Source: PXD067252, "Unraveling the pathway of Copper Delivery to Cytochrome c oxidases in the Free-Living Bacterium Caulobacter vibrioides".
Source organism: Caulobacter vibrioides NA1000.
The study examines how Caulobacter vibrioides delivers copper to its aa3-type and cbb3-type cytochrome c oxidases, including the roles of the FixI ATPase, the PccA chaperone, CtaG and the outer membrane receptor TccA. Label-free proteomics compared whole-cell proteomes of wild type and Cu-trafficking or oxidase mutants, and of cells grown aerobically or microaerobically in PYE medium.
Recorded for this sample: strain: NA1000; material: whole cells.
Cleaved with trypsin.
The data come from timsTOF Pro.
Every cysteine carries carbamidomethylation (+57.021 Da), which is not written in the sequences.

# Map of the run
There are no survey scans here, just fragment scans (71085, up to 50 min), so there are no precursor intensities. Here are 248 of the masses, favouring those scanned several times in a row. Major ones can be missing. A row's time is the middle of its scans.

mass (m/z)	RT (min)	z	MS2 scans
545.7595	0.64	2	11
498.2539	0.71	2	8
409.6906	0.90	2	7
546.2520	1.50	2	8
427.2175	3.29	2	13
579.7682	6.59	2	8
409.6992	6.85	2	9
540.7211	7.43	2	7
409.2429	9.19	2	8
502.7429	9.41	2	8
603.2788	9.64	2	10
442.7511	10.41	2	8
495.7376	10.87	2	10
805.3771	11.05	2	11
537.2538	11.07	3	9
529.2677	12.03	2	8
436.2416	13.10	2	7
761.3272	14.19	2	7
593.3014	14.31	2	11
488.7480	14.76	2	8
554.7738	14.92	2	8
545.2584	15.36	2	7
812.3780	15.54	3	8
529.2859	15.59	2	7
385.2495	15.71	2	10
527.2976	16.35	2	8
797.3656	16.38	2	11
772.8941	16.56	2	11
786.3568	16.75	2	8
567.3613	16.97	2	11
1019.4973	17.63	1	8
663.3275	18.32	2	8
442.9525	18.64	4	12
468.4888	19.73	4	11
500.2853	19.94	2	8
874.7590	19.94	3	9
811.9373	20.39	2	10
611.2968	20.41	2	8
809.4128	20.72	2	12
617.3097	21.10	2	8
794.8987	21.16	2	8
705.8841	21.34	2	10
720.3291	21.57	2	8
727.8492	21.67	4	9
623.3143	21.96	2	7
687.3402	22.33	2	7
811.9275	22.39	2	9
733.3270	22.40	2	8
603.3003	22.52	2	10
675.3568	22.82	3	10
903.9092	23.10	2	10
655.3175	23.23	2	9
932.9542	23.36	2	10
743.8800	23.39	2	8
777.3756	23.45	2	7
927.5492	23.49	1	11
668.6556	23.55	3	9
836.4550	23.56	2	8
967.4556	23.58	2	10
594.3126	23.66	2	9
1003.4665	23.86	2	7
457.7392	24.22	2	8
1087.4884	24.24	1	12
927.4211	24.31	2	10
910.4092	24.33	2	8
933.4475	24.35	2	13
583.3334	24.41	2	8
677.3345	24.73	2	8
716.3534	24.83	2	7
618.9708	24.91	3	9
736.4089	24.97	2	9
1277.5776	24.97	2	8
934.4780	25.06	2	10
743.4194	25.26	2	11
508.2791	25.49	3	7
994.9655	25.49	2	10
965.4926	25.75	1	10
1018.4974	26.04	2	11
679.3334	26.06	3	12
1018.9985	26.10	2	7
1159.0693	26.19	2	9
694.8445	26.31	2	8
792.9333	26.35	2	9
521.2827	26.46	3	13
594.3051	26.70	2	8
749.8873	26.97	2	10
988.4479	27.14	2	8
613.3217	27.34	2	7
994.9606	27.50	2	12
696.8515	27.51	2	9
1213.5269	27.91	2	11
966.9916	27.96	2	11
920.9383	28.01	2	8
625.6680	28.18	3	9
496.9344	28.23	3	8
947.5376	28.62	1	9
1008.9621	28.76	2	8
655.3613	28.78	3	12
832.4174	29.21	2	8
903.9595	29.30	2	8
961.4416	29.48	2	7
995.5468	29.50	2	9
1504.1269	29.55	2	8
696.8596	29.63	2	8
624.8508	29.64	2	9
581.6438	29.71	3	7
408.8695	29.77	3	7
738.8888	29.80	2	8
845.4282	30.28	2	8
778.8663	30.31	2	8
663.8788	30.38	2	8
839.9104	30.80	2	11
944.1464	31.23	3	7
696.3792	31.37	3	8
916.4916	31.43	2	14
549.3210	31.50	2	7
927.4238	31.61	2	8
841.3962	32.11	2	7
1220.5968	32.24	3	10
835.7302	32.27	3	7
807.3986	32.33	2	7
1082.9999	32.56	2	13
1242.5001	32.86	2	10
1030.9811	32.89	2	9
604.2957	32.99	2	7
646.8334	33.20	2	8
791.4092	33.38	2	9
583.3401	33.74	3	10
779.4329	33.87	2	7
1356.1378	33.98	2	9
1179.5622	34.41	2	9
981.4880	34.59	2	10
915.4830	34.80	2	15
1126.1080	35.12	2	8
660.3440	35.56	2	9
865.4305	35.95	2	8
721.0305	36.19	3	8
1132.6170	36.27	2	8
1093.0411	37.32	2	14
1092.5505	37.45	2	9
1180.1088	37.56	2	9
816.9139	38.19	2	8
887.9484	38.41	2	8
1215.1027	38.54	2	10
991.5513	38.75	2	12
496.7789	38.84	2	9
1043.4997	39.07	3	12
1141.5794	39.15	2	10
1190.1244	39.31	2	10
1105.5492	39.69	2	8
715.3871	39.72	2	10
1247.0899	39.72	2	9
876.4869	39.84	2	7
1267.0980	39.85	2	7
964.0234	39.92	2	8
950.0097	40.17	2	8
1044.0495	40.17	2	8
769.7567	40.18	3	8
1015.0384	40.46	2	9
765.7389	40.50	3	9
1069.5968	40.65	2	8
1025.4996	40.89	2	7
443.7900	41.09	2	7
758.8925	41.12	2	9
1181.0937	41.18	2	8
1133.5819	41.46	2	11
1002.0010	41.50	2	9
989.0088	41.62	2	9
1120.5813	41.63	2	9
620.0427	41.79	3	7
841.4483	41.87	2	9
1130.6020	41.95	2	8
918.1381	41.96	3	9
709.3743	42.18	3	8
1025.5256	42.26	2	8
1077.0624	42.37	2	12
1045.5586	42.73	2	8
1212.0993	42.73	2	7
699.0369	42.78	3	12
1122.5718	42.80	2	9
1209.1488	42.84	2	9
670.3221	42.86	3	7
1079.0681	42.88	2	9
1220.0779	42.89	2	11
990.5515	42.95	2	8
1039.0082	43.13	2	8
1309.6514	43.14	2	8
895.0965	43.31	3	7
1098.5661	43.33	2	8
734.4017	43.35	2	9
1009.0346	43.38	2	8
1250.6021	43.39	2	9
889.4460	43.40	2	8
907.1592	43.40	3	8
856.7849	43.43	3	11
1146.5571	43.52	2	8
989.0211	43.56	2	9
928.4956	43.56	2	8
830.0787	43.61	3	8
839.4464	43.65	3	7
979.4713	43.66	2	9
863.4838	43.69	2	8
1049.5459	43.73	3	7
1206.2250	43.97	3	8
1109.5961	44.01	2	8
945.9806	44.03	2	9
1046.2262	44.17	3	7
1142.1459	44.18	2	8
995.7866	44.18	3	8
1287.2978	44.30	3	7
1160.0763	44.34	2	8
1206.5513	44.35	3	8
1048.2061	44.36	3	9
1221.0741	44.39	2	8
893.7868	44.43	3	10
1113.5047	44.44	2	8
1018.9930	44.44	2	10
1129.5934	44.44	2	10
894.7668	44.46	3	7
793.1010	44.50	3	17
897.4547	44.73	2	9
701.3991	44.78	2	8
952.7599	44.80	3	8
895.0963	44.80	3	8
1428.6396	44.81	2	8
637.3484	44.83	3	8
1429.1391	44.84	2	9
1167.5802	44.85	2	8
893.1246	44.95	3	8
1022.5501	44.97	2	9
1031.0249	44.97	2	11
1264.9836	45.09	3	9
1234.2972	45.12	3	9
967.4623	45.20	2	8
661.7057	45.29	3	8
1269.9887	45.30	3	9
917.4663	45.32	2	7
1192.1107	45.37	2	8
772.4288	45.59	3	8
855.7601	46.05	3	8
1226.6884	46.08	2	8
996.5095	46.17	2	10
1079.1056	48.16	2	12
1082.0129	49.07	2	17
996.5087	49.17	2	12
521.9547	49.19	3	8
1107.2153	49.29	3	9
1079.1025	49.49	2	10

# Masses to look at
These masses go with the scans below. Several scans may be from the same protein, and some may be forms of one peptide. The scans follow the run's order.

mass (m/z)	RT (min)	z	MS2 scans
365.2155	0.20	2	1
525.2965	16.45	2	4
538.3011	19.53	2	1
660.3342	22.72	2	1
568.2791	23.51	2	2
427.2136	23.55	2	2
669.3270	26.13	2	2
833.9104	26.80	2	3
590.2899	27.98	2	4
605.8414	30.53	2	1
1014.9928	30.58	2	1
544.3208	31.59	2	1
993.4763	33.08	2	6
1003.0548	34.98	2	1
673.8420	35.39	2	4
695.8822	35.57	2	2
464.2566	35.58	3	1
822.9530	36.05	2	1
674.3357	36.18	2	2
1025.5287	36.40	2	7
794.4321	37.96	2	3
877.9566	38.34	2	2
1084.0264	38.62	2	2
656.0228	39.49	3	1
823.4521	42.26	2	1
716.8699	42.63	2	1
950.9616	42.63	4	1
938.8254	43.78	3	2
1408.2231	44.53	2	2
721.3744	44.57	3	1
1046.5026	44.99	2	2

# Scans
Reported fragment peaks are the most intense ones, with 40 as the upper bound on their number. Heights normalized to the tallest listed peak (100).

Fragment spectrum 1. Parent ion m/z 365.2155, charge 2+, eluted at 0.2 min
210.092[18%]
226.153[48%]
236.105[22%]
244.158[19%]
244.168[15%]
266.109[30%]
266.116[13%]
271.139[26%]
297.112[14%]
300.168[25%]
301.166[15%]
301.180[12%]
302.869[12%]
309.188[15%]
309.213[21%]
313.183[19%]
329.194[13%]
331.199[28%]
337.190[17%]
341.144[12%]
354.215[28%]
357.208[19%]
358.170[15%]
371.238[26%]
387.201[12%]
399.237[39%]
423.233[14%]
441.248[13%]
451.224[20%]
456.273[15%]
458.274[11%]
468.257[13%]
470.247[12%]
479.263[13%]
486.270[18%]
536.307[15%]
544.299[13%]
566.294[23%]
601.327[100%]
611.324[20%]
Hits: {"KGNVSPK": "98%"}
Fragment assignments: 601.327 = y6, 399.237 = b4, 331.199 = y3, 271.139 = int(GNV), 371.238 = a4, 300.168 = b3, 566.294 = b6-17, 313.183 = y3-18, 486.270 = b5, 244.168 = y2, 301.166 = y6^2, 468.257 = b5-18, 544.299 = y5, 458.274 = a5

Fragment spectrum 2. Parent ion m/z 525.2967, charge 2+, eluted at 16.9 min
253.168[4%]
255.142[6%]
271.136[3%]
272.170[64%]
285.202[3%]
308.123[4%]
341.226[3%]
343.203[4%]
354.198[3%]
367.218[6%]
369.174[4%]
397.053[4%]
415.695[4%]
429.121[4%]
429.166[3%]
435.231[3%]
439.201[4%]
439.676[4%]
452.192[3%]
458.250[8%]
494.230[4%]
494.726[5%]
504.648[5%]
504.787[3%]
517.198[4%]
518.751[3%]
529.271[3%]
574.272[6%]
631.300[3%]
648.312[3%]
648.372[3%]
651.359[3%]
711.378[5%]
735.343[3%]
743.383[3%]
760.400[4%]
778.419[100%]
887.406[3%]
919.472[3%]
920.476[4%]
Hits: {"IRAPQPDPR": "85%", "none of these": "15%"}
Fragment assignments: 778.419 = b7, 272.170 = y2, 255.142 = y2-17, 253.168 = b2-17, 760.400 = b7-18, 919.472 = y8-17, 341.226 = b3

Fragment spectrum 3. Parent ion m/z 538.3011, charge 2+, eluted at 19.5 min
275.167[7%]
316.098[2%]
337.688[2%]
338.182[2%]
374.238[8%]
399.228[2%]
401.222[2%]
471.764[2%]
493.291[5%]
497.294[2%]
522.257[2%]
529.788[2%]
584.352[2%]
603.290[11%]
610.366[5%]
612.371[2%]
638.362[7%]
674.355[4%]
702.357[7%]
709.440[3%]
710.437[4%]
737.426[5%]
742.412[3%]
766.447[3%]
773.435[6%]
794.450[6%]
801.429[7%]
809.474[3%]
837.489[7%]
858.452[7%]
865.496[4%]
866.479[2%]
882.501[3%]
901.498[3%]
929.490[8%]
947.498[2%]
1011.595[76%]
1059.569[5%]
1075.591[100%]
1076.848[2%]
Hits: {"LREGM[Oxidation]VVGAK": "99%"}
Fragment assignments: 1075.591 = parent, 603.290 = b5, 374.238 = y4, 929.490 = b9, 858.452 = b8, 702.357 = b6, 275.167 = y3, 638.362 = b6-64, 801.429 = b7, 773.435 = a7, 794.450 = b8-64, 737.426 = b7-64, 742.412 = y8-64, 529.788 = parent-17^2, 401.222 = b7^2, 399.228 = b3

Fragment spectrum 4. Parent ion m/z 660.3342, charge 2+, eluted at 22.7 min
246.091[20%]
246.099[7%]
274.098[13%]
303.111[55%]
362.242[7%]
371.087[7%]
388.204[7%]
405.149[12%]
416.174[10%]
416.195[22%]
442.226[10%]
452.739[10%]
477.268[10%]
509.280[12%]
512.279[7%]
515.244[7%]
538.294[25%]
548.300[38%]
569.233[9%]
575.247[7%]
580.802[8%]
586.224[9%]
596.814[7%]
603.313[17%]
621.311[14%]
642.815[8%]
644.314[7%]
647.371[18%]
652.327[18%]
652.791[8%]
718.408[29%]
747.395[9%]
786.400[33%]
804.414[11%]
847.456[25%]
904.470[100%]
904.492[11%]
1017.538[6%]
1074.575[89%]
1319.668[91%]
Hits: {"NMGIGEAVADSKK": "99%"}
Fragment assignments: 904.470 = y9, 1319.668 = parent, 1074.575 = y11, 303.111 = b3, 548.300 = y5, 718.408 = y7, 847.456 = y8, 416.195 = b4, 246.091 = b2, 647.371 = y6, 603.313 = y12^2, 509.280 = y10^2, 477.268 = y4, 452.739 = y9^2, 388.204 = a4, 362.242 = y3

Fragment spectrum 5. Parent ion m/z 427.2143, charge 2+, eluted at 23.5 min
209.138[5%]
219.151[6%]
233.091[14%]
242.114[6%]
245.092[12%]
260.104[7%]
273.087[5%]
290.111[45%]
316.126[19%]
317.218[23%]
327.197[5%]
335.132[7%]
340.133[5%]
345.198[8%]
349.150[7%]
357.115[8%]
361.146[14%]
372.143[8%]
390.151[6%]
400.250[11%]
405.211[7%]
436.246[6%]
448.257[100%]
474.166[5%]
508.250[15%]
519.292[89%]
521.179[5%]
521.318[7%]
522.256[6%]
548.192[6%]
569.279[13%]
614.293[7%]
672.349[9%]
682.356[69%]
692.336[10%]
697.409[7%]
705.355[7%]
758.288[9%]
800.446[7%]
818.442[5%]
Hits: {"GNYAMGLK": "99%"}
Fragment assignments: 448.257 = y4, 519.292 = y5, 682.356 = y6, 317.218 = y3, 349.150 = int(NYA), 260.104 = int(AMG), 335.132 = b3

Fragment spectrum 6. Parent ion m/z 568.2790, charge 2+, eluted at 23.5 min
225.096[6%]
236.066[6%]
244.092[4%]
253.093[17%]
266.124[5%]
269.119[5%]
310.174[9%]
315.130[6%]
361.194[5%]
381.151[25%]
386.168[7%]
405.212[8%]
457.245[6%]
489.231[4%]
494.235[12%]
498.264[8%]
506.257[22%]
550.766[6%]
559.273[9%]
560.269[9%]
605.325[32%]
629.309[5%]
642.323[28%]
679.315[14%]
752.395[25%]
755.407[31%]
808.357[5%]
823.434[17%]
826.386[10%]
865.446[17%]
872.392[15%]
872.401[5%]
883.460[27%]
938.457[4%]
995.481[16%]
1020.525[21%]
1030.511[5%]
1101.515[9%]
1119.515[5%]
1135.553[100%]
Hits: {"DHQIGQFYK": "99%"}
Fragment assignments: 1135.553 = parent, 755.407 = y6, 642.323 = y5, 883.460 = y7, 381.151 = b3, 1020.525 = y8, 253.093 = b2, 679.315 = b6, 494.235 = b4, 826.386 = b7, 559.273 = parent-18^2, 310.174 = y2, 457.245 = y3, 225.096 = a2

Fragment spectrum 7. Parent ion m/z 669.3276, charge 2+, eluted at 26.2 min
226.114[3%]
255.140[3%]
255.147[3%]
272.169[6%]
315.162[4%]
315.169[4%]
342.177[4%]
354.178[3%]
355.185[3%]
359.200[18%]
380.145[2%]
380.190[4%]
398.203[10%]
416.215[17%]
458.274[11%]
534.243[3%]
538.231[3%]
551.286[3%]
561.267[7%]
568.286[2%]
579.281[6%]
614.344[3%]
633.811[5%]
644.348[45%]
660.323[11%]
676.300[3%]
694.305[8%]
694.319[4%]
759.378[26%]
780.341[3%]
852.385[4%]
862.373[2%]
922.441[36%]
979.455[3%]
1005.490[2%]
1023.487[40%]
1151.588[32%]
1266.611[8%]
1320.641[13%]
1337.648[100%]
Hits: {"ADKTYDWVSPR": "99%"}
Fragment assignments: 1337.648 = parent, 644.348 = y5, 1023.487 = y8, 922.441 = y7, 1151.588 = y9, 759.378 = y6, 359.200 = y3, 416.215 = b4, 660.323 = parent-18^2, 458.274 = y4, 398.203 = b4-18, 694.305 = b6, 1266.611 = y10, 561.267 = b5-18, 272.169 = y2, 579.281 = b5, 633.811 = y10^2, 315.169 = b3, 380.190 = y6^2, 342.177 = y3-17, 979.455 = b8, 255.147 = y2-17, 676.300 = b6-18, 551.286 = a5, 1005.490 = y8-18, 380.145 = int(TYD), 862.373 = b7-18

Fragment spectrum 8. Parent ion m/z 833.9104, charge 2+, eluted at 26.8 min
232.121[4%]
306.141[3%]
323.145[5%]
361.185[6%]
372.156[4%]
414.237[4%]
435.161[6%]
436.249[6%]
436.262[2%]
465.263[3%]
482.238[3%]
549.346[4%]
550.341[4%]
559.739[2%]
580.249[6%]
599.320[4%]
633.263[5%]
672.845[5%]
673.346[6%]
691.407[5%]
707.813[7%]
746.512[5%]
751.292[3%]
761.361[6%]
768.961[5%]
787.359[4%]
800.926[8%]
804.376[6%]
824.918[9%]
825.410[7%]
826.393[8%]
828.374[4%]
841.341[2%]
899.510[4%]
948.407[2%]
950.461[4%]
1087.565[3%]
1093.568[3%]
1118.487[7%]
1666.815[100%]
Hits: {"AHNEQGMAHAAIAFAK": "90%"}
Fragment assignments: 1666.815 = parent, 824.918 = parent-18^2, 825.410 = parent-17^2, 1118.487 = b11, 435.161 = b4-17, 580.249 = b5, 673.346 = y13^2 13C, 691.407 = y7, 323.145 = b3, 672.845 = y13^2, 899.510 = y9, 549.346 = y5, 751.292 = b7-17, 1087.565 = y11, 436.262 = y4, 559.739 = b11^2

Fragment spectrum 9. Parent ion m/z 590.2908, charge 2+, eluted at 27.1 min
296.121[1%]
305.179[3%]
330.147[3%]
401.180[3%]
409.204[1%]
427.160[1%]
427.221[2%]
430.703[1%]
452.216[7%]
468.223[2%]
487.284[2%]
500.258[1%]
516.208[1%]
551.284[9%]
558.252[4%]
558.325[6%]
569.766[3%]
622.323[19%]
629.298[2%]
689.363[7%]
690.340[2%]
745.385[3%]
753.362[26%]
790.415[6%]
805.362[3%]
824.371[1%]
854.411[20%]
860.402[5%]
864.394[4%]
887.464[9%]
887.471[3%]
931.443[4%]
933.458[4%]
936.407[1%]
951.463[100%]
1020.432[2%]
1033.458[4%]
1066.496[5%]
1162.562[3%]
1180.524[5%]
Hits: {"LDPTMAVM[Oxidation]TGK": "99%"}
Fragment assignments: 951.463 = y9, 753.362 = y7, 854.411 = y8, 622.323 = y6, 551.284 = y5, 887.464 = y9-64, 452.216 = y4, 689.363 = y7-64, 558.325 = y6-64, 790.415 = y8-64, 1066.496 = y10, 1033.458 = b10, 933.458 = y9-18, 558.252 = b5, 330.147 = int(PTM), 305.179 = y3, 629.298 = b6, 487.284 = y5-64, 427.221 = b4, 409.204 = b4-18

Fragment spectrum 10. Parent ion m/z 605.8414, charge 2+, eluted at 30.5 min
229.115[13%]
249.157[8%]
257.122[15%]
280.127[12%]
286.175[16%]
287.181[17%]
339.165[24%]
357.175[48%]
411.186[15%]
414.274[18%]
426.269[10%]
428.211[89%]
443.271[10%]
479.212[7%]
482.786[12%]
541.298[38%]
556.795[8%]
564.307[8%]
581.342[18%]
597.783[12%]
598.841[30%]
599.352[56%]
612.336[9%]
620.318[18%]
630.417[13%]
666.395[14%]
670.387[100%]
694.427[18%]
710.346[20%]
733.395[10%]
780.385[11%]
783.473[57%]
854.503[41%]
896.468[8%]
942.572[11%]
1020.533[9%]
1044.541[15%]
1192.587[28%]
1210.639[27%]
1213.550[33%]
Hits: {"DLQAIAGQKPVA": "99%"}
Fragment assignments: 670.387 = y7, 428.211 = b4, 783.473 = y8, 599.352 = y6, 357.175 = b3, 854.503 = y9, 541.298 = b5, 339.165 = b3-18, 414.274 = y4, 286.175 = y3, 411.186 = b4-17, 257.122 = int(AGQ), 229.115 = b2, 780.385 = b8-17, 426.269 = int(LQAI), 612.336 = b6

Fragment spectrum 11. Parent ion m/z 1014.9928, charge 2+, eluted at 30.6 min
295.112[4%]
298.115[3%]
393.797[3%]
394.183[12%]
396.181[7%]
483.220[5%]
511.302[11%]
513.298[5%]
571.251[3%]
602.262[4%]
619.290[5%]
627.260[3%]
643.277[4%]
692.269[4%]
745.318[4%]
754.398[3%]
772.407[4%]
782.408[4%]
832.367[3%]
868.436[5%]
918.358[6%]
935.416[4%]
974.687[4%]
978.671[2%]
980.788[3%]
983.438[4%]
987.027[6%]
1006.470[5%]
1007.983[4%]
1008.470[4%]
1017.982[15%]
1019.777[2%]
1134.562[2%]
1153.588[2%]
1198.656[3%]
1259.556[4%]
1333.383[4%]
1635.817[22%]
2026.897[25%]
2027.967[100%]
Hits: {"M[Oxidation]FVPQEQSGLNEAAPAAPR": "90%"}
Fragment assignments: 1635.817 = y16, 394.183 = b3, 511.302 = y5, 483.220 = int(PQEQ), 1006.470 = parent-17^2, 619.290 = b5, 602.262 = b5-17, 295.112 = b2, 782.408 = y8, 1153.588 = y12

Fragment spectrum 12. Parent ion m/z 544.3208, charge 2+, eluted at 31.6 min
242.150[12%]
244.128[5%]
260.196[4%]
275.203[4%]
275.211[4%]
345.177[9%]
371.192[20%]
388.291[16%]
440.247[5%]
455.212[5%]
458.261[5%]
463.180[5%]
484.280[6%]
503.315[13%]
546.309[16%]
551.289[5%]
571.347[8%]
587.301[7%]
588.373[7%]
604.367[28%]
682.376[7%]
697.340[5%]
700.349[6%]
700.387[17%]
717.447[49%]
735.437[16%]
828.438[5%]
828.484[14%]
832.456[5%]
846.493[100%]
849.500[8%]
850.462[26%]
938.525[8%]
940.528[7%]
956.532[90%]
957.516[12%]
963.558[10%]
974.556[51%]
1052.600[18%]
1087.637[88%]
Hits: {"IQELTDKIK": "99%"}
Fragment assignments: 846.493 = y7, 956.532 = y8-18, 1087.637 = parent, 974.556 = y8, 717.447 = y6, 604.367 = y5, 371.192 = b3, 388.291 = y3, 828.484 = y7-18, 503.315 = y4, 242.150 = b2, 957.516 = y8-17, 345.177 = int(TDK), 700.349 = b6, 484.280 = b4, 828.438 = b7, 458.261 = int(LTDK), 244.128 = int(DK), 260.196 = y2

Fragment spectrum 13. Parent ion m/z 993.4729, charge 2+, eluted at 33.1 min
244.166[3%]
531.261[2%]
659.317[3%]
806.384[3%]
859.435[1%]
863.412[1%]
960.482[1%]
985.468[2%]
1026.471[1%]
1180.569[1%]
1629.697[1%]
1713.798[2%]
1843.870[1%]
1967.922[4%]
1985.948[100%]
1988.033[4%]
Hits: {"AAMKEQFGYTNEMQIPK": "90%"}
Fragment assignments: 1985.948 = parent, 659.317 = b6, 806.384 = b7, 244.166 = y2, 531.261 = b5, 1026.471 = b9, 1629.697 = b14, 1843.870 = y15, 960.482 = y8, 1180.569 = y10, 863.412 = b8, 859.435 = y7

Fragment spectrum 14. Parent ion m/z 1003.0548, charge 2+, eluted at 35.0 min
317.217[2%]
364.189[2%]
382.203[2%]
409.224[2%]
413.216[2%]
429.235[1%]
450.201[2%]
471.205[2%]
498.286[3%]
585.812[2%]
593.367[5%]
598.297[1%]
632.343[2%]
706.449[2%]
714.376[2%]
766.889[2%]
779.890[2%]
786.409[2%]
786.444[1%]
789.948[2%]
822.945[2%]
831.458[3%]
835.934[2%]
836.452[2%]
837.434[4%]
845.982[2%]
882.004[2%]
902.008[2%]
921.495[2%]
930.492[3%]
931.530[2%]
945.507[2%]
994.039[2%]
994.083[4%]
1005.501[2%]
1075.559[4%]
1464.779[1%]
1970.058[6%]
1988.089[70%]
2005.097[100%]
Hits: {"QNAIVANHNLHSLYLIGK": "90%"}
Fragment assignments: 2005.097 = parent, 593.367 = y5, 1075.559 = b10, 706.449 = y6, 779.890 = b14-17^2, 921.495 = b17-17^2, 409.224 = b4-18, 882.004 = y16^2, 789.948 = y14^2, 835.934 = b15-18^2, 994.039 = parent-18^2, 317.217 = y3, 598.297 = b11-17^2

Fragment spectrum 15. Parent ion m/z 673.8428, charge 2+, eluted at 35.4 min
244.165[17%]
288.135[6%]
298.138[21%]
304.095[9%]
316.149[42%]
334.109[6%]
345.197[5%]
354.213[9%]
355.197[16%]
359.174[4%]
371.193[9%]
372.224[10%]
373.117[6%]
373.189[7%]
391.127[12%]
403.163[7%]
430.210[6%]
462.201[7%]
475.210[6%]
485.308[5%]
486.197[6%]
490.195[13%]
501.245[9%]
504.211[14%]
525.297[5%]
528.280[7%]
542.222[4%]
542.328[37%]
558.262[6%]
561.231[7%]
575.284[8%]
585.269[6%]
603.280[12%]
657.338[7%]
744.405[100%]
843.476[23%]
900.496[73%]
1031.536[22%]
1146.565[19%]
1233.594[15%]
Hits: {"LSDMGVAMGLQPK": "99%"}
Fragment assignments: 744.405 = y7, 900.496 = y9, 316.149 = b3, 542.328 = y5, 843.476 = y8, 1031.536 = y10, 298.138 = b3-18, 1146.565 = y11, 244.165 = y2, 355.197 = y3-17, 1233.594 = y12, 504.211 = b5, 391.127 = int(SDMG), 603.280 = b6, 372.224 = y3, 304.095 = int(DMG), 354.213 = y3-18, 575.284 = a6, 403.163 = int(DMGV), 373.189 = int(AMGL), 585.269 = b6-18, 430.210 = int(MGLQ), 486.197 = b5-18, 288.135 = int(MGV), 485.308 = y4, 525.297 = y5-17, 359.174 = int(MGVA)

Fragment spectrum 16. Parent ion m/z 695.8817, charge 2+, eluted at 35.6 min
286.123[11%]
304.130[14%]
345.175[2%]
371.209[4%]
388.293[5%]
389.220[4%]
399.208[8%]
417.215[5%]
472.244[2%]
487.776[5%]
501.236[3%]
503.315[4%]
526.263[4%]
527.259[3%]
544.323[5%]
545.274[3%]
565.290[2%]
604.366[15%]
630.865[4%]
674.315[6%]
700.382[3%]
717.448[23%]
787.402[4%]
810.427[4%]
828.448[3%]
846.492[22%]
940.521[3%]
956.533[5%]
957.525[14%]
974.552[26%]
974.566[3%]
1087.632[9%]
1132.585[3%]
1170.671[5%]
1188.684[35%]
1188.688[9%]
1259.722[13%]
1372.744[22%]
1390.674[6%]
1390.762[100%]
Compared with scan 12, the neutral mass is about 303.12 Da heavier. Recurring here: that scan's y3, y4, y5, y6, y7 and y8. Moved by the same mass: that scan's b2 to 545.274 (b5 here), b3 to 674.315 (b6 here), b4 to 787.402 (b7 here).
Hits: {"MATIQELTDKIK": "99%"}
Fragment assignments: 1390.762 = parent, 1188.684 = y10, 974.552 = y8, 717.448 = y6, 846.492 = y7, 604.366 = y5, 304.130 = b3, 957.525 = y8-17, 1259.722 = y11, 286.123 = b3-18, 1087.632 = y9, 399.208 = b4-18, 674.315 = b6, 388.293 = y3, 956.533 = y8-18, 544.323 = y9^2, 417.215 = b4, 1170.671 = y10-18, 487.776 = y8^2, 503.315 = y4, 787.402 = b7, 389.220 = a4, 527.259 = b5-18, 545.274 = b5, 345.175 = int(TDK)

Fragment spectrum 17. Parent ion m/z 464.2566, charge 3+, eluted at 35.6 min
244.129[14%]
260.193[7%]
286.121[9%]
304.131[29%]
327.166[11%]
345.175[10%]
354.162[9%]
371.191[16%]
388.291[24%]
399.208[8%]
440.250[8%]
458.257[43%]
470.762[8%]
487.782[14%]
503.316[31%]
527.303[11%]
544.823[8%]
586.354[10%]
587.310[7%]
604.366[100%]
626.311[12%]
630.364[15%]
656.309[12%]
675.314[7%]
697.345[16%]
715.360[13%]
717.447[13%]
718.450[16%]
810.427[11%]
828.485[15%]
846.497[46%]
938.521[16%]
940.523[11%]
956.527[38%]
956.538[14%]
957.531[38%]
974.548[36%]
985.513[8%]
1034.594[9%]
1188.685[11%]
Same neutral mass as scan 16, in a different charge state and at about the same time. Shared peaks include scan 16's y3, y4, y5, y6, y7, y8, y8^2 and y10.
Hits: {"MATIQELTDKIK": "99%"}
Fragment assignments: 604.366 = y5, 846.497 = y7, 458.257 = parent-18^3, 957.531 = y8-17, 974.548 = y8, 503.316 = y4, 304.131 = b3, 388.291 = y3, 371.191 = int(IQE), 828.485 = y7-18, 630.364 = y11^2, 956.538 = y8-18, 487.782 = y8^2, 244.129 = int(DK), 717.447 = y6, 656.309 = b6-18, 327.166 = int(TDK-18), 1188.685 = y10, 345.175 = int(TDK), 586.354 = y5-18, 286.121 = b3-18, 399.208 = b4-18, 260.193 = y2

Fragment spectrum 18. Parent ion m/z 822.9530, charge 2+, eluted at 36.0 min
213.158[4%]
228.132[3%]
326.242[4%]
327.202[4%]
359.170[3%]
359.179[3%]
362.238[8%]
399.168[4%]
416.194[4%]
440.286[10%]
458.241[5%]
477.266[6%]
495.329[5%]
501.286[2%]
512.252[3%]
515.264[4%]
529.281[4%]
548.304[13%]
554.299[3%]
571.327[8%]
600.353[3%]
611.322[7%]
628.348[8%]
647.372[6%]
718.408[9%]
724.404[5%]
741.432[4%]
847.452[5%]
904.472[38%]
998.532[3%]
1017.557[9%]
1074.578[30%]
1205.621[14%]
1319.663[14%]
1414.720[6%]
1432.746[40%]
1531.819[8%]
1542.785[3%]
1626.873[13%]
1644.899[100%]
Against scan 4, the neutral mass is about 325.24 Da heavier. Shared peaks include scan 4's y3, y4, y5, y6, y7, y8, y9 and y11. Shifted by that mass: that scan's b2 to 571.327 (b5 here), b3 to 628.348 (b6 here), b4 to 741.432 (b7 here).
Hits: {"IVLNMGIGEAVADSKK": "99%"}
Fragment assignments: 1644.899 = parent, 1432.746 = y14, 904.472 = y9, 1074.578 = y11, 1319.663 = y13, 1205.621 = y12, 548.304 = y5, 440.286 = b4, 718.408 = y7, 1017.557 = y10, 362.238 = y3, 628.348 = b6, 1531.819 = y15, 571.327 = b5, 611.322 = b6-17, 477.266 = y4, 647.372 = y6, 847.452 = y8, 458.241 = int(VLNM), 724.404 = b7-17, 326.242 = b3, 213.158 = b2, 327.202 = int(VLN), 741.432 = b7, 529.281 = y11-17^2, 416.194 = int(LNMG), 228.132 = int(LN), 600.353 = a6, 554.299 = b5-17, 998.532 = b10

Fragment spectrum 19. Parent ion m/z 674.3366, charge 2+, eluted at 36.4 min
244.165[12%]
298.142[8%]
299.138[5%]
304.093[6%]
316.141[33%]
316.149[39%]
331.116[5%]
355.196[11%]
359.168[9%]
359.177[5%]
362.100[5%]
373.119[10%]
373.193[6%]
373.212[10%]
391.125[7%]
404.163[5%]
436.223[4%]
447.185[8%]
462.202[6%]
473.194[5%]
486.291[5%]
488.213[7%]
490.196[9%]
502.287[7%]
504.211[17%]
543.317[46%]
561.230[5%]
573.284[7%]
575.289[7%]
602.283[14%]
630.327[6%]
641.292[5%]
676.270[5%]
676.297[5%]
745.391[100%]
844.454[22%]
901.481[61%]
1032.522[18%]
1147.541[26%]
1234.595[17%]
Compared with scan 15, the neutral mass is about 0.99 Da heavier. Recurring here: scan 15's b3, b5 and y2. Moved by the same mass: that scan's y3 to 373.212, y4 to 486.291, y5 to 543.317, y7 to 745.391, y8 to 844.454.
Hits: {"LSDMGVAMGLQ[Deamidated]PK": "98%"}
Fragment assignments: 745.391 = y7, 901.481 = y9, 543.317 = y5, 316.149 = b3, 1147.541 = y11, 844.454 = y8, 1032.522 = y10, 504.211 = b5, 1234.595 = y12, 244.165 = y2, 355.196 = y3-18, 373.212 = y3, 298.142 = b3-18, 447.185 = b4, 391.125 = int(SDMG), 373.193 = y7^2, 359.177 = int(MGVA), 486.291 = y4

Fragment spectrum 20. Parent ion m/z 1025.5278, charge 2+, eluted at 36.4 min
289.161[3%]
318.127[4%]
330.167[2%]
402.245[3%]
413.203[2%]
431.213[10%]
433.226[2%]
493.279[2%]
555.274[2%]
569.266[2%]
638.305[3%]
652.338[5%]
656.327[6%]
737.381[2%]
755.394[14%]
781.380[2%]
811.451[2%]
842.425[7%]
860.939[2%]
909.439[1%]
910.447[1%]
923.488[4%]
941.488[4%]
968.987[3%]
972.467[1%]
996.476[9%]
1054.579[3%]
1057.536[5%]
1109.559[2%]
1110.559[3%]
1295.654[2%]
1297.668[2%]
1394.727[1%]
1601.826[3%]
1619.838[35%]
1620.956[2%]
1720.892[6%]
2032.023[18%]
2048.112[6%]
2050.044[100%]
Hits: {"LSETPGAVSVISQESYINR": "99%"}
Fragment assignments: 2050.044 = parent, 1619.838 = y15, 755.394 = b8, 431.213 = b4, 996.476 = y8, 842.425 = b9, 656.327 = b7, 1720.892 = y16, 652.338 = y5, 923.488 = b10-18, 318.127 = int(SET), 941.488 = b10, 1601.826 = y15-18, 1110.559 = y9 13C, 1054.579 = b11, 289.161 = y2, 968.987 = y18^2, 402.245 = y3, 638.305 = b7-18, 1109.559 = y9, 860.939 = y16^2, 737.381 = b8-18, 1295.654 = y11, 781.380 = y6, 413.203 = b4-18, 330.167 = b3, 555.274 = y9^2, 1394.727 = y12, 910.447 = y7 13C, 909.439 = y7

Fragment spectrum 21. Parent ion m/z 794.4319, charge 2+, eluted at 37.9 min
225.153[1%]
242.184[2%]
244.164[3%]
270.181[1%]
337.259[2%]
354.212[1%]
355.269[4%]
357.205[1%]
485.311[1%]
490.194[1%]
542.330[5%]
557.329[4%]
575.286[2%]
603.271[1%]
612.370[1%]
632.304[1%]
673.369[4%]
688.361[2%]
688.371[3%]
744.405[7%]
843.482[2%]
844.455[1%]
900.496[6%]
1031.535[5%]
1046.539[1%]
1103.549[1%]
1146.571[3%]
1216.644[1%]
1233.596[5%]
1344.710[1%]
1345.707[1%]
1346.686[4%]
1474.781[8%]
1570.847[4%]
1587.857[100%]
Against scan 15, this peptide measures about 241.18 Da heavier. The peaks in common include scan 15's y4, y5, y7, y8, y9, y10, y11 and y12. Shifted by that mass: scan 15's b3 to 557.329 (b5 here), b6 to 844.455 (b8 here).
Hits: {"LKLSDMGVAMGLQPK": "99%"}
Fragment assignments: 1587.857 = parent, 1474.781 = y14, 744.405 = y7, 900.496 = y9, 1031.535 = y10, 542.330 = y5, 1233.596 = y12, 557.329 = b5, 355.269 = b3, 673.369 = y6, 1346.686 = y13, 1146.571 = y11, 244.164 = y2, 688.371 = b6, 242.184 = b2, 843.482 = y8, 337.259 = b3-18, 1345.707 = b13 13C, 844.455 = b8, 1216.644 = b12, 1103.549 = b11, 1046.539 = b10, 1344.710 = b13, 354.212 = y3-18, 485.311 = y4

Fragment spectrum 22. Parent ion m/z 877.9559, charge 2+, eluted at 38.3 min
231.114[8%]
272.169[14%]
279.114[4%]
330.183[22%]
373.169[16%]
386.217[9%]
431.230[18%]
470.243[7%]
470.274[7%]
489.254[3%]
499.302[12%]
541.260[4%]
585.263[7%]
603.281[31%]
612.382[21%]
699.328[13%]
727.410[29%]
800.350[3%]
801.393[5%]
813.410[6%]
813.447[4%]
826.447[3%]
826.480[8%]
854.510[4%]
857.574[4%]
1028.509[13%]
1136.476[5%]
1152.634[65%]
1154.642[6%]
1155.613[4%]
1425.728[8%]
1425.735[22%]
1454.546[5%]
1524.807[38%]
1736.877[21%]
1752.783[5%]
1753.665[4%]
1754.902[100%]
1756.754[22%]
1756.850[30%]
Hits: {"MVVTGDPTQVDLLNPR": "99%"}
Fragment assignments: 1754.902 = parent, 1152.634 = y10, 1524.807 = y14, 603.281 = b6, 727.410 = y6, 330.183 = b3, 1425.735 = y13, 612.382 = y5, 431.230 = b4, 373.169 = int(VTGD), 272.169 = y2, 1028.509 = b10, 499.302 = y4, 386.217 = y3, 826.480 = y7, 231.114 = b2, 470.243 = b5-18, 585.263 = b6-18, 801.393 = b8, 541.260 = int(PTQVD)

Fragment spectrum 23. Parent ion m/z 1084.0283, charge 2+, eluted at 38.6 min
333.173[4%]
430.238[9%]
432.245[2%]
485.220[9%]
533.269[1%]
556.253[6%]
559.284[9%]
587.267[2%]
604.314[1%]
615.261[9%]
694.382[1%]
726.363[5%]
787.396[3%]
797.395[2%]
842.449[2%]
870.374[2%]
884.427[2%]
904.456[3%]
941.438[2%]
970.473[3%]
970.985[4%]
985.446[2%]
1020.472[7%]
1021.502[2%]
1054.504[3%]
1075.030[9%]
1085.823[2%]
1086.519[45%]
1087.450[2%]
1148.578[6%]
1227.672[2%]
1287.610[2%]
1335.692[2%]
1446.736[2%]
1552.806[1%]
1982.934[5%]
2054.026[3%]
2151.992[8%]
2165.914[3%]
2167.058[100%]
Hits: {"LAEN[Deamidated]GEPGTTIAGNFVYVDAK": "80%", "none of these": "20%"}
Fragment assignments: 2167.058 = parent, 615.261 = b6, 1075.030 = parent-18^2, 1982.934 = y19, 333.173 = y3, 870.374 = b9, 432.245 = y4, 587.267 = a6, 1552.806 = y15, 694.382 = y6, 533.269 = y10-18^2

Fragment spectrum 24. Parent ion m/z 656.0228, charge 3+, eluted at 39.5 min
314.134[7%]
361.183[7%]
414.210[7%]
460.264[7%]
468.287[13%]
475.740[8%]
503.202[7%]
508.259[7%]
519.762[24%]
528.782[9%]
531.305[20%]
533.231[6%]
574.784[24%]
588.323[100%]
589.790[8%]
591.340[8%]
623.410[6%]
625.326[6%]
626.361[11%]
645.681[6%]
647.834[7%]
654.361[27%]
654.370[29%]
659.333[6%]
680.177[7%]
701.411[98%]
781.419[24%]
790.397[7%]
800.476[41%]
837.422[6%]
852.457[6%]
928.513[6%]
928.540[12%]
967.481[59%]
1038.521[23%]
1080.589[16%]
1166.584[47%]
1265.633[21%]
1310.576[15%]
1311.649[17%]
Hits: {"ADTRPLPTDAQVLGAVWR": "99%"}
Fragment assignments: 588.323 = y5, 701.411 = y6, 967.481 = b9, 1166.584 = b11, 800.476 = y7, 654.361 = b6, 519.762 = b10^2, 574.784 = b11-18^2, 1038.521 = b10, 1265.633 = b12, 531.305 = y4, 928.540 = y8, 626.361 = a6, 475.740 = b9-17^2, 460.264 = y3, 314.134 = int(PTD), 852.457 = b8

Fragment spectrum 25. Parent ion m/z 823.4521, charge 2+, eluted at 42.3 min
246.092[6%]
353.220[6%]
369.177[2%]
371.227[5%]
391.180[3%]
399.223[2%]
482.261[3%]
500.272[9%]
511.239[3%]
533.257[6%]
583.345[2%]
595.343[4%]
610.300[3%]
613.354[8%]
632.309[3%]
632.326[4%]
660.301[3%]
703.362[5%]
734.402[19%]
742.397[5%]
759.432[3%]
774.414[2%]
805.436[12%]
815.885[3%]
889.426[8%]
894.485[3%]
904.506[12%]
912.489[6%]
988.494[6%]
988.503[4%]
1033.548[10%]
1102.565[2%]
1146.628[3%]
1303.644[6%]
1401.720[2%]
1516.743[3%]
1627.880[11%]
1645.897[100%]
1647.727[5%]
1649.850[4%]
Hits: {"EKLEIEVAPIAFMR": "90%"}
Fragment assignments: 1645.897 = parent, 734.402 = y6, 805.436 = y7, 904.506 = y8, 1033.548 = y9, 500.272 = b4, 613.354 = b5, 353.220 = b3-18, 742.397 = b6, 371.227 = b3, 595.343 = b5-18, 1146.628 = y10, 894.485 = b8-18, 482.261 = b4-18

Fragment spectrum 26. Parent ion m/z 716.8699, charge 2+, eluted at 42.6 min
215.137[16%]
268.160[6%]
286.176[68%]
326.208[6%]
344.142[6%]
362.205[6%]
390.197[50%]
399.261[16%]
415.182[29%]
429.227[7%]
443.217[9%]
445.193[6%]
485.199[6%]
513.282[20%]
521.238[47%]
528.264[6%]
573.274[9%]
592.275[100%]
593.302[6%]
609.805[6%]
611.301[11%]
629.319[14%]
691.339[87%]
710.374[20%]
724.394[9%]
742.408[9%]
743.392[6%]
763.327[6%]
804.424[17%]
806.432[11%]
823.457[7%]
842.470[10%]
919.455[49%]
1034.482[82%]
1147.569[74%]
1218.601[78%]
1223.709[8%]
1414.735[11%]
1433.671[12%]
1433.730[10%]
Hits: {"TLALDDLVAMGEGK": "99%"}
Fragment assignments: 592.275 = y6, 691.339 = y7, 1034.482 = y10, 1218.601 = y12, 1147.569 = y11, 286.176 = b3, 390.197 = y4, 919.455 = y9, 521.238 = y5, 415.182 = int(ALDD), 804.424 = y8, 215.137 = b2, 399.261 = b4, 629.319 = b6, 611.301 = b6-18, 443.217 = int(DDLV), 724.394 = b7-18, 823.457 = b8-18, 609.805 = y12^2, 344.142 = int(LDD)

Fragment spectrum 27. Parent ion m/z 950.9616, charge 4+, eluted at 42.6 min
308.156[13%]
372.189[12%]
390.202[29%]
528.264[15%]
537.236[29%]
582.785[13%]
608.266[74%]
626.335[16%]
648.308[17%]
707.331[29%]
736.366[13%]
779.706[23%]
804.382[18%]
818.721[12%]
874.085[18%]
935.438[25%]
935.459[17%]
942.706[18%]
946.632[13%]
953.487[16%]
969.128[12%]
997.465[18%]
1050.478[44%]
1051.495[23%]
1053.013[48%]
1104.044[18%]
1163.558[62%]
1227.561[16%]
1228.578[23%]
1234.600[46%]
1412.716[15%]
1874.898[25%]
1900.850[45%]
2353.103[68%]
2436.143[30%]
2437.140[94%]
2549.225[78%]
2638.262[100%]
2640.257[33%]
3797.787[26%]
Hits: {"DAGVIHIDGGSVTNEDKPADLTM[Oxidation]TLALDDLVAM[Oxidation]GEGK": "90%"}
Fragment assignments: 2638.262 = b26, 2437.140 = b24-17, 2549.225 = b25-18, 608.266 = y6, 2353.103 = b23, 1163.558 = y11, 1053.013 = b21^2, 1234.600 = y12, 1050.478 = y10, 2436.143 = b24-18, 537.236 = y5, 390.202 = y4, 707.331 = y7, 935.459 = b10, 1227.561 = b24^2, 818.721 = b24^3, 372.189 = y4-18

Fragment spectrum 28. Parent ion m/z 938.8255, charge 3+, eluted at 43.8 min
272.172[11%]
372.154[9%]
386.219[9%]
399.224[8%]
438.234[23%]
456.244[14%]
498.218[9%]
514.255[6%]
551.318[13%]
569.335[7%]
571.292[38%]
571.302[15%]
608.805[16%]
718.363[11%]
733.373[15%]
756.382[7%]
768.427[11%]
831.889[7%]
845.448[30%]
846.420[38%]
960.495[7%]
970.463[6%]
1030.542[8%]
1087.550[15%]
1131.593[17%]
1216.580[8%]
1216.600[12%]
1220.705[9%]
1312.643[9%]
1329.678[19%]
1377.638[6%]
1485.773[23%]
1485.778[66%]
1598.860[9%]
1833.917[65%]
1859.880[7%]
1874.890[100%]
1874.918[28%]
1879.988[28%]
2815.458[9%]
Hits: {"FIVNGSNINQEIPGSLTLAQFNANPR": "90%"}
Fragment assignments: 1485.778 = y14, 846.420 = y7, 571.292 = y5, 845.448 = b8, 1879.988 = b18-18, 1329.678 = b12, 1131.593 = y10, 1087.550 = b10, 456.244 = int(PGSLT), 1216.600 = b11, 272.172 = y2, 718.363 = y6, 386.219 = y3, 1598.860 = y15, 1312.643 = b12-17, 1030.542 = y9

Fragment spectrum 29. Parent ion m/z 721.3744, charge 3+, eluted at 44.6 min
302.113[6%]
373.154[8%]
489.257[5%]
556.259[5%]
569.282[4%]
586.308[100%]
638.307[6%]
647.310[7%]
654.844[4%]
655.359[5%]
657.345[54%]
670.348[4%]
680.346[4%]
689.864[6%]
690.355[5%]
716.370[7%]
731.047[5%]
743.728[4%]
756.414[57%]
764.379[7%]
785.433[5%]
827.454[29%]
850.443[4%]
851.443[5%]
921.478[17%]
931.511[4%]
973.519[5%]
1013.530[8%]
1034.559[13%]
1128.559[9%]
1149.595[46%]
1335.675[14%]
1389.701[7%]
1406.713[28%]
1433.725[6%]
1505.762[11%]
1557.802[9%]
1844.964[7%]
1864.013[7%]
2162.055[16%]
Hits: {"TLHQGIEAALDWAVAPQWR": "99%"}
Fragment assignments: 586.308 = y4, 756.414 = y6, 657.345 = y5, 1149.595 = b11, 827.454 = y7, 1406.713 = b13, 921.478 = b9, 1335.675 = b12, 1034.559 = b10, 1505.762 = b14, 1128.559 = y9, 1013.530 = y8, 302.113 = int(DW), 851.443 = b8 13C, 489.257 = y3, 850.443 = b8, 569.282 = y4-17

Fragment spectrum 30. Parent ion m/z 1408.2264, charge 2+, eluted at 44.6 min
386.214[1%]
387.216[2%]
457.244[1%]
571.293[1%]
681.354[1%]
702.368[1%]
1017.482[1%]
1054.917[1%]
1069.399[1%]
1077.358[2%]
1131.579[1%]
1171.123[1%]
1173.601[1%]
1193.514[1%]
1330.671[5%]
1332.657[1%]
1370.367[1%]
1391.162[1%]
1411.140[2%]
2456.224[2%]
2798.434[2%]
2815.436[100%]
Hits: {"FIVN[Deamidated]GSNINQEIPGSLTLAQFNANPR": "35%", "FIVNGSN[Deamidated]INQEIPGSLTLAQFNANPR": "5%", "FIVNGSNIN[Deamidated]QEIPGSLTLAQFNANPR": "5%", "none of these": "55%"}
Fragment assignments (top candidate): 2815.436 = parent, 1330.671 = b12, 2456.224 = y23, 1131.579 = y10, 457.244 = y4, 571.293 = y5, 386.214 = y3

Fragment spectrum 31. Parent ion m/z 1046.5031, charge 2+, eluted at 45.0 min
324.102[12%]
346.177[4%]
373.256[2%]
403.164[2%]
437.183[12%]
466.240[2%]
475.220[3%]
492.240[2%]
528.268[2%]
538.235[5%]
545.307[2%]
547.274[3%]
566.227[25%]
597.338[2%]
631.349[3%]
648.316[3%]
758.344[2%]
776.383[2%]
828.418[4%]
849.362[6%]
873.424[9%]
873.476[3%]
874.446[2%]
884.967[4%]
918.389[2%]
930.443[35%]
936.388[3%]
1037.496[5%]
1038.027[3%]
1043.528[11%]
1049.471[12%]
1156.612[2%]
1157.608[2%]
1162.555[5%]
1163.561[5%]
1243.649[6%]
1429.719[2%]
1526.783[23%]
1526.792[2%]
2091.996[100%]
Hits: {"YCIEPWSLIGPACGDVVR": "99%"}
Fragment assignments: 2091.996 = parent, 930.443 = y9, 566.227 = b4, 1526.783 = y14, 1049.471 = b8, 324.102 = b2, 437.183 = b3, 1043.528 = y10, 873.424 = y8, 1243.649 = y12, 849.362 = b6, 538.235 = a4, 1037.496 = parent-18^2, 1163.561 = b9 13C, 1162.555 = b9, 828.418 = y15^2, 884.967 = y16^2, 936.388 = b7, 545.307 = y5, 1157.608 = y11 13C, 373.256 = y3, 597.338 = int(PWSLI), 403.164 = int(CIE), 918.389 = b7-18, 1156.612 = y11, 1429.719 = y13, 776.383 = y7, 528.268 = y5-17

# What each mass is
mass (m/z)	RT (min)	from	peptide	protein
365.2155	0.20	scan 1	KGNVSPK	phoH
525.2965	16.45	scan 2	IRAPQPDPR	iolD
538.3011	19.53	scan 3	LREGM[Oxidation]VVGAK	rplE
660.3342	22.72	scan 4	NMGIGEAVADSKK	rplE
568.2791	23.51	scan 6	DHQIGQFYK	hfsJ
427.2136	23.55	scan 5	GNYAMGLK	rplE
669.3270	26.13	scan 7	ADKTYDWVSPR	TonB dependent receptor (A0A0H3CDK2)
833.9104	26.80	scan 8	AHNEQGMAHAAIAFAK	iolD
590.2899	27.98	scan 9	LDPTMAVM[Oxidation]TGK	Nonspecific lipid-transfer protein (A0A0H3CBU0)
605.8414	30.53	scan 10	DLQAIAGQKPVA	rplE
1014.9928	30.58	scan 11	M[Oxidation]FVPQEQSGLNEAAPAAPR	hfsJ
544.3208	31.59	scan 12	IQELTDKIK	Nonspecific lipid-transfer protein (A0A0H3CBU0)
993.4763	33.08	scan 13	AAMKEQFGYTNEMQIPK	rplE
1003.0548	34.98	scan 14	QNAIVANHNLHSLYLIGK	hfsJ
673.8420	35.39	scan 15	LSDMGVAMGLQPK	Nonspecific lipid-transfer protein (A0A0H3CBU0)
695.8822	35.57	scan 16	MATIQELTDKIK	Nonspecific lipid-transfer protein (A0A0H3CBU0)
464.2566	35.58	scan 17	MATIQELTDKIK	Nonspecific lipid-transfer protein (A0A0H3CBU0)
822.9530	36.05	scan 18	IVLNMGIGEAVADSKK	rplE
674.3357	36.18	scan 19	LSDMGVAMGLQ[Deamidated]PK	Nonspecific lipid-transfer protein (A0A0H3CBU0)
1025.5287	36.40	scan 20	LSETPGAVSVISQESYINR	TonB dependent receptor (A0A0H3CDK2)
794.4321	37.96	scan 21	LKLSDMGVAMGLQPK	Nonspecific lipid-transfer protein (A0A0H3CBU0)
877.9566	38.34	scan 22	MVVTGDPTQVDLLNPR	phoH
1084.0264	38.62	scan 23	LAEN[Deamidated]GEPGTTIAGNFVYVDAK (uncertain)	Uncharacterized protein (A0A0H3C6S9), if the peptide is right
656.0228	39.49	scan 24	ADTRPLPTDAQVLGAVWR	iolD
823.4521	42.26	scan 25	EKLEIEVAPIAFMR	phoH
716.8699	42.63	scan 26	TLALDDLVAMGEGK	Nonspecific lipid-transfer protein (A0A0H3CBU0)
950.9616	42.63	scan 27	DAGVIHIDGGSVTNEDKPADLTM[Oxidation]TLALDDLVAM[Oxidation]GEGK	Nonspecific lipid-transfer protein (A0A0H3CBU0)
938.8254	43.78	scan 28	FIVNGSNINQEIPGSLTLAQFNANPR	TonB dependent receptor (A0A0H3CDK2)
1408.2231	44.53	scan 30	FIVN[Deamidated]GSNINQEIPGSLTLAQFNANPR (only a guess)	TonB dependent receptor (A0A0H3CDK2), if the peptide is right
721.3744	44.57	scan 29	TLHQGIEAALDWAVAPQWR	TonB dependent receptor (A0A0H3CDK2)
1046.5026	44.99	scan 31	YCIEPWSLIGPACGDVVR	hfsJ

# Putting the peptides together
- Scans 1, 22 and 25: 3 peptides of PhoH-like protein (phoH, A0A0H3C556). These scans cover residues 99-105, 201-214 and 249-264 of its 314 residues.
- Scans 2, 8 and 24: 3 peptides of Myo-inositol catabolism protein IolD (iolD, A0A0H3C735). These scans cover residues 62-77, 209-217 and 387-404 of its 614 residues.
- Scans 3, 4, 5, 10, 13 and 18: 6 peptides of Large ribosomal subunit protein uL5 (rplE, B8H4E6). These scans cover residues 20-36, 40-55, 62-73, 85-94 and 132-139 of its 185 residues.
- Scans 6, 11, 14 and 31: 4 peptides of WecG/TagA-family glycosyltransferase HfsJ (hfsJ, A0A0H3C3R6). These scans cover residues 1-19, 59-85 and 259-276 of its 306 residues.
- Scans 7, 20, 28 and 29: 4 peptides of TonB dependent receptor (CCNA_03615, A0A0H3CDK2). These scans cover residues 59-77, 249-274, 435-445 and 537-555 of its 686 residues. Scan 30 may belong here too.
- Scans 9, 12, 15, 16, 17, 19, 21, 26 and 27: 7 peptides of Nonspecific lipid-transfer protein (CCNA_02337, A0A0H3CBU0). These scans cover residues 1-12 and 31-93 of its 102 residues.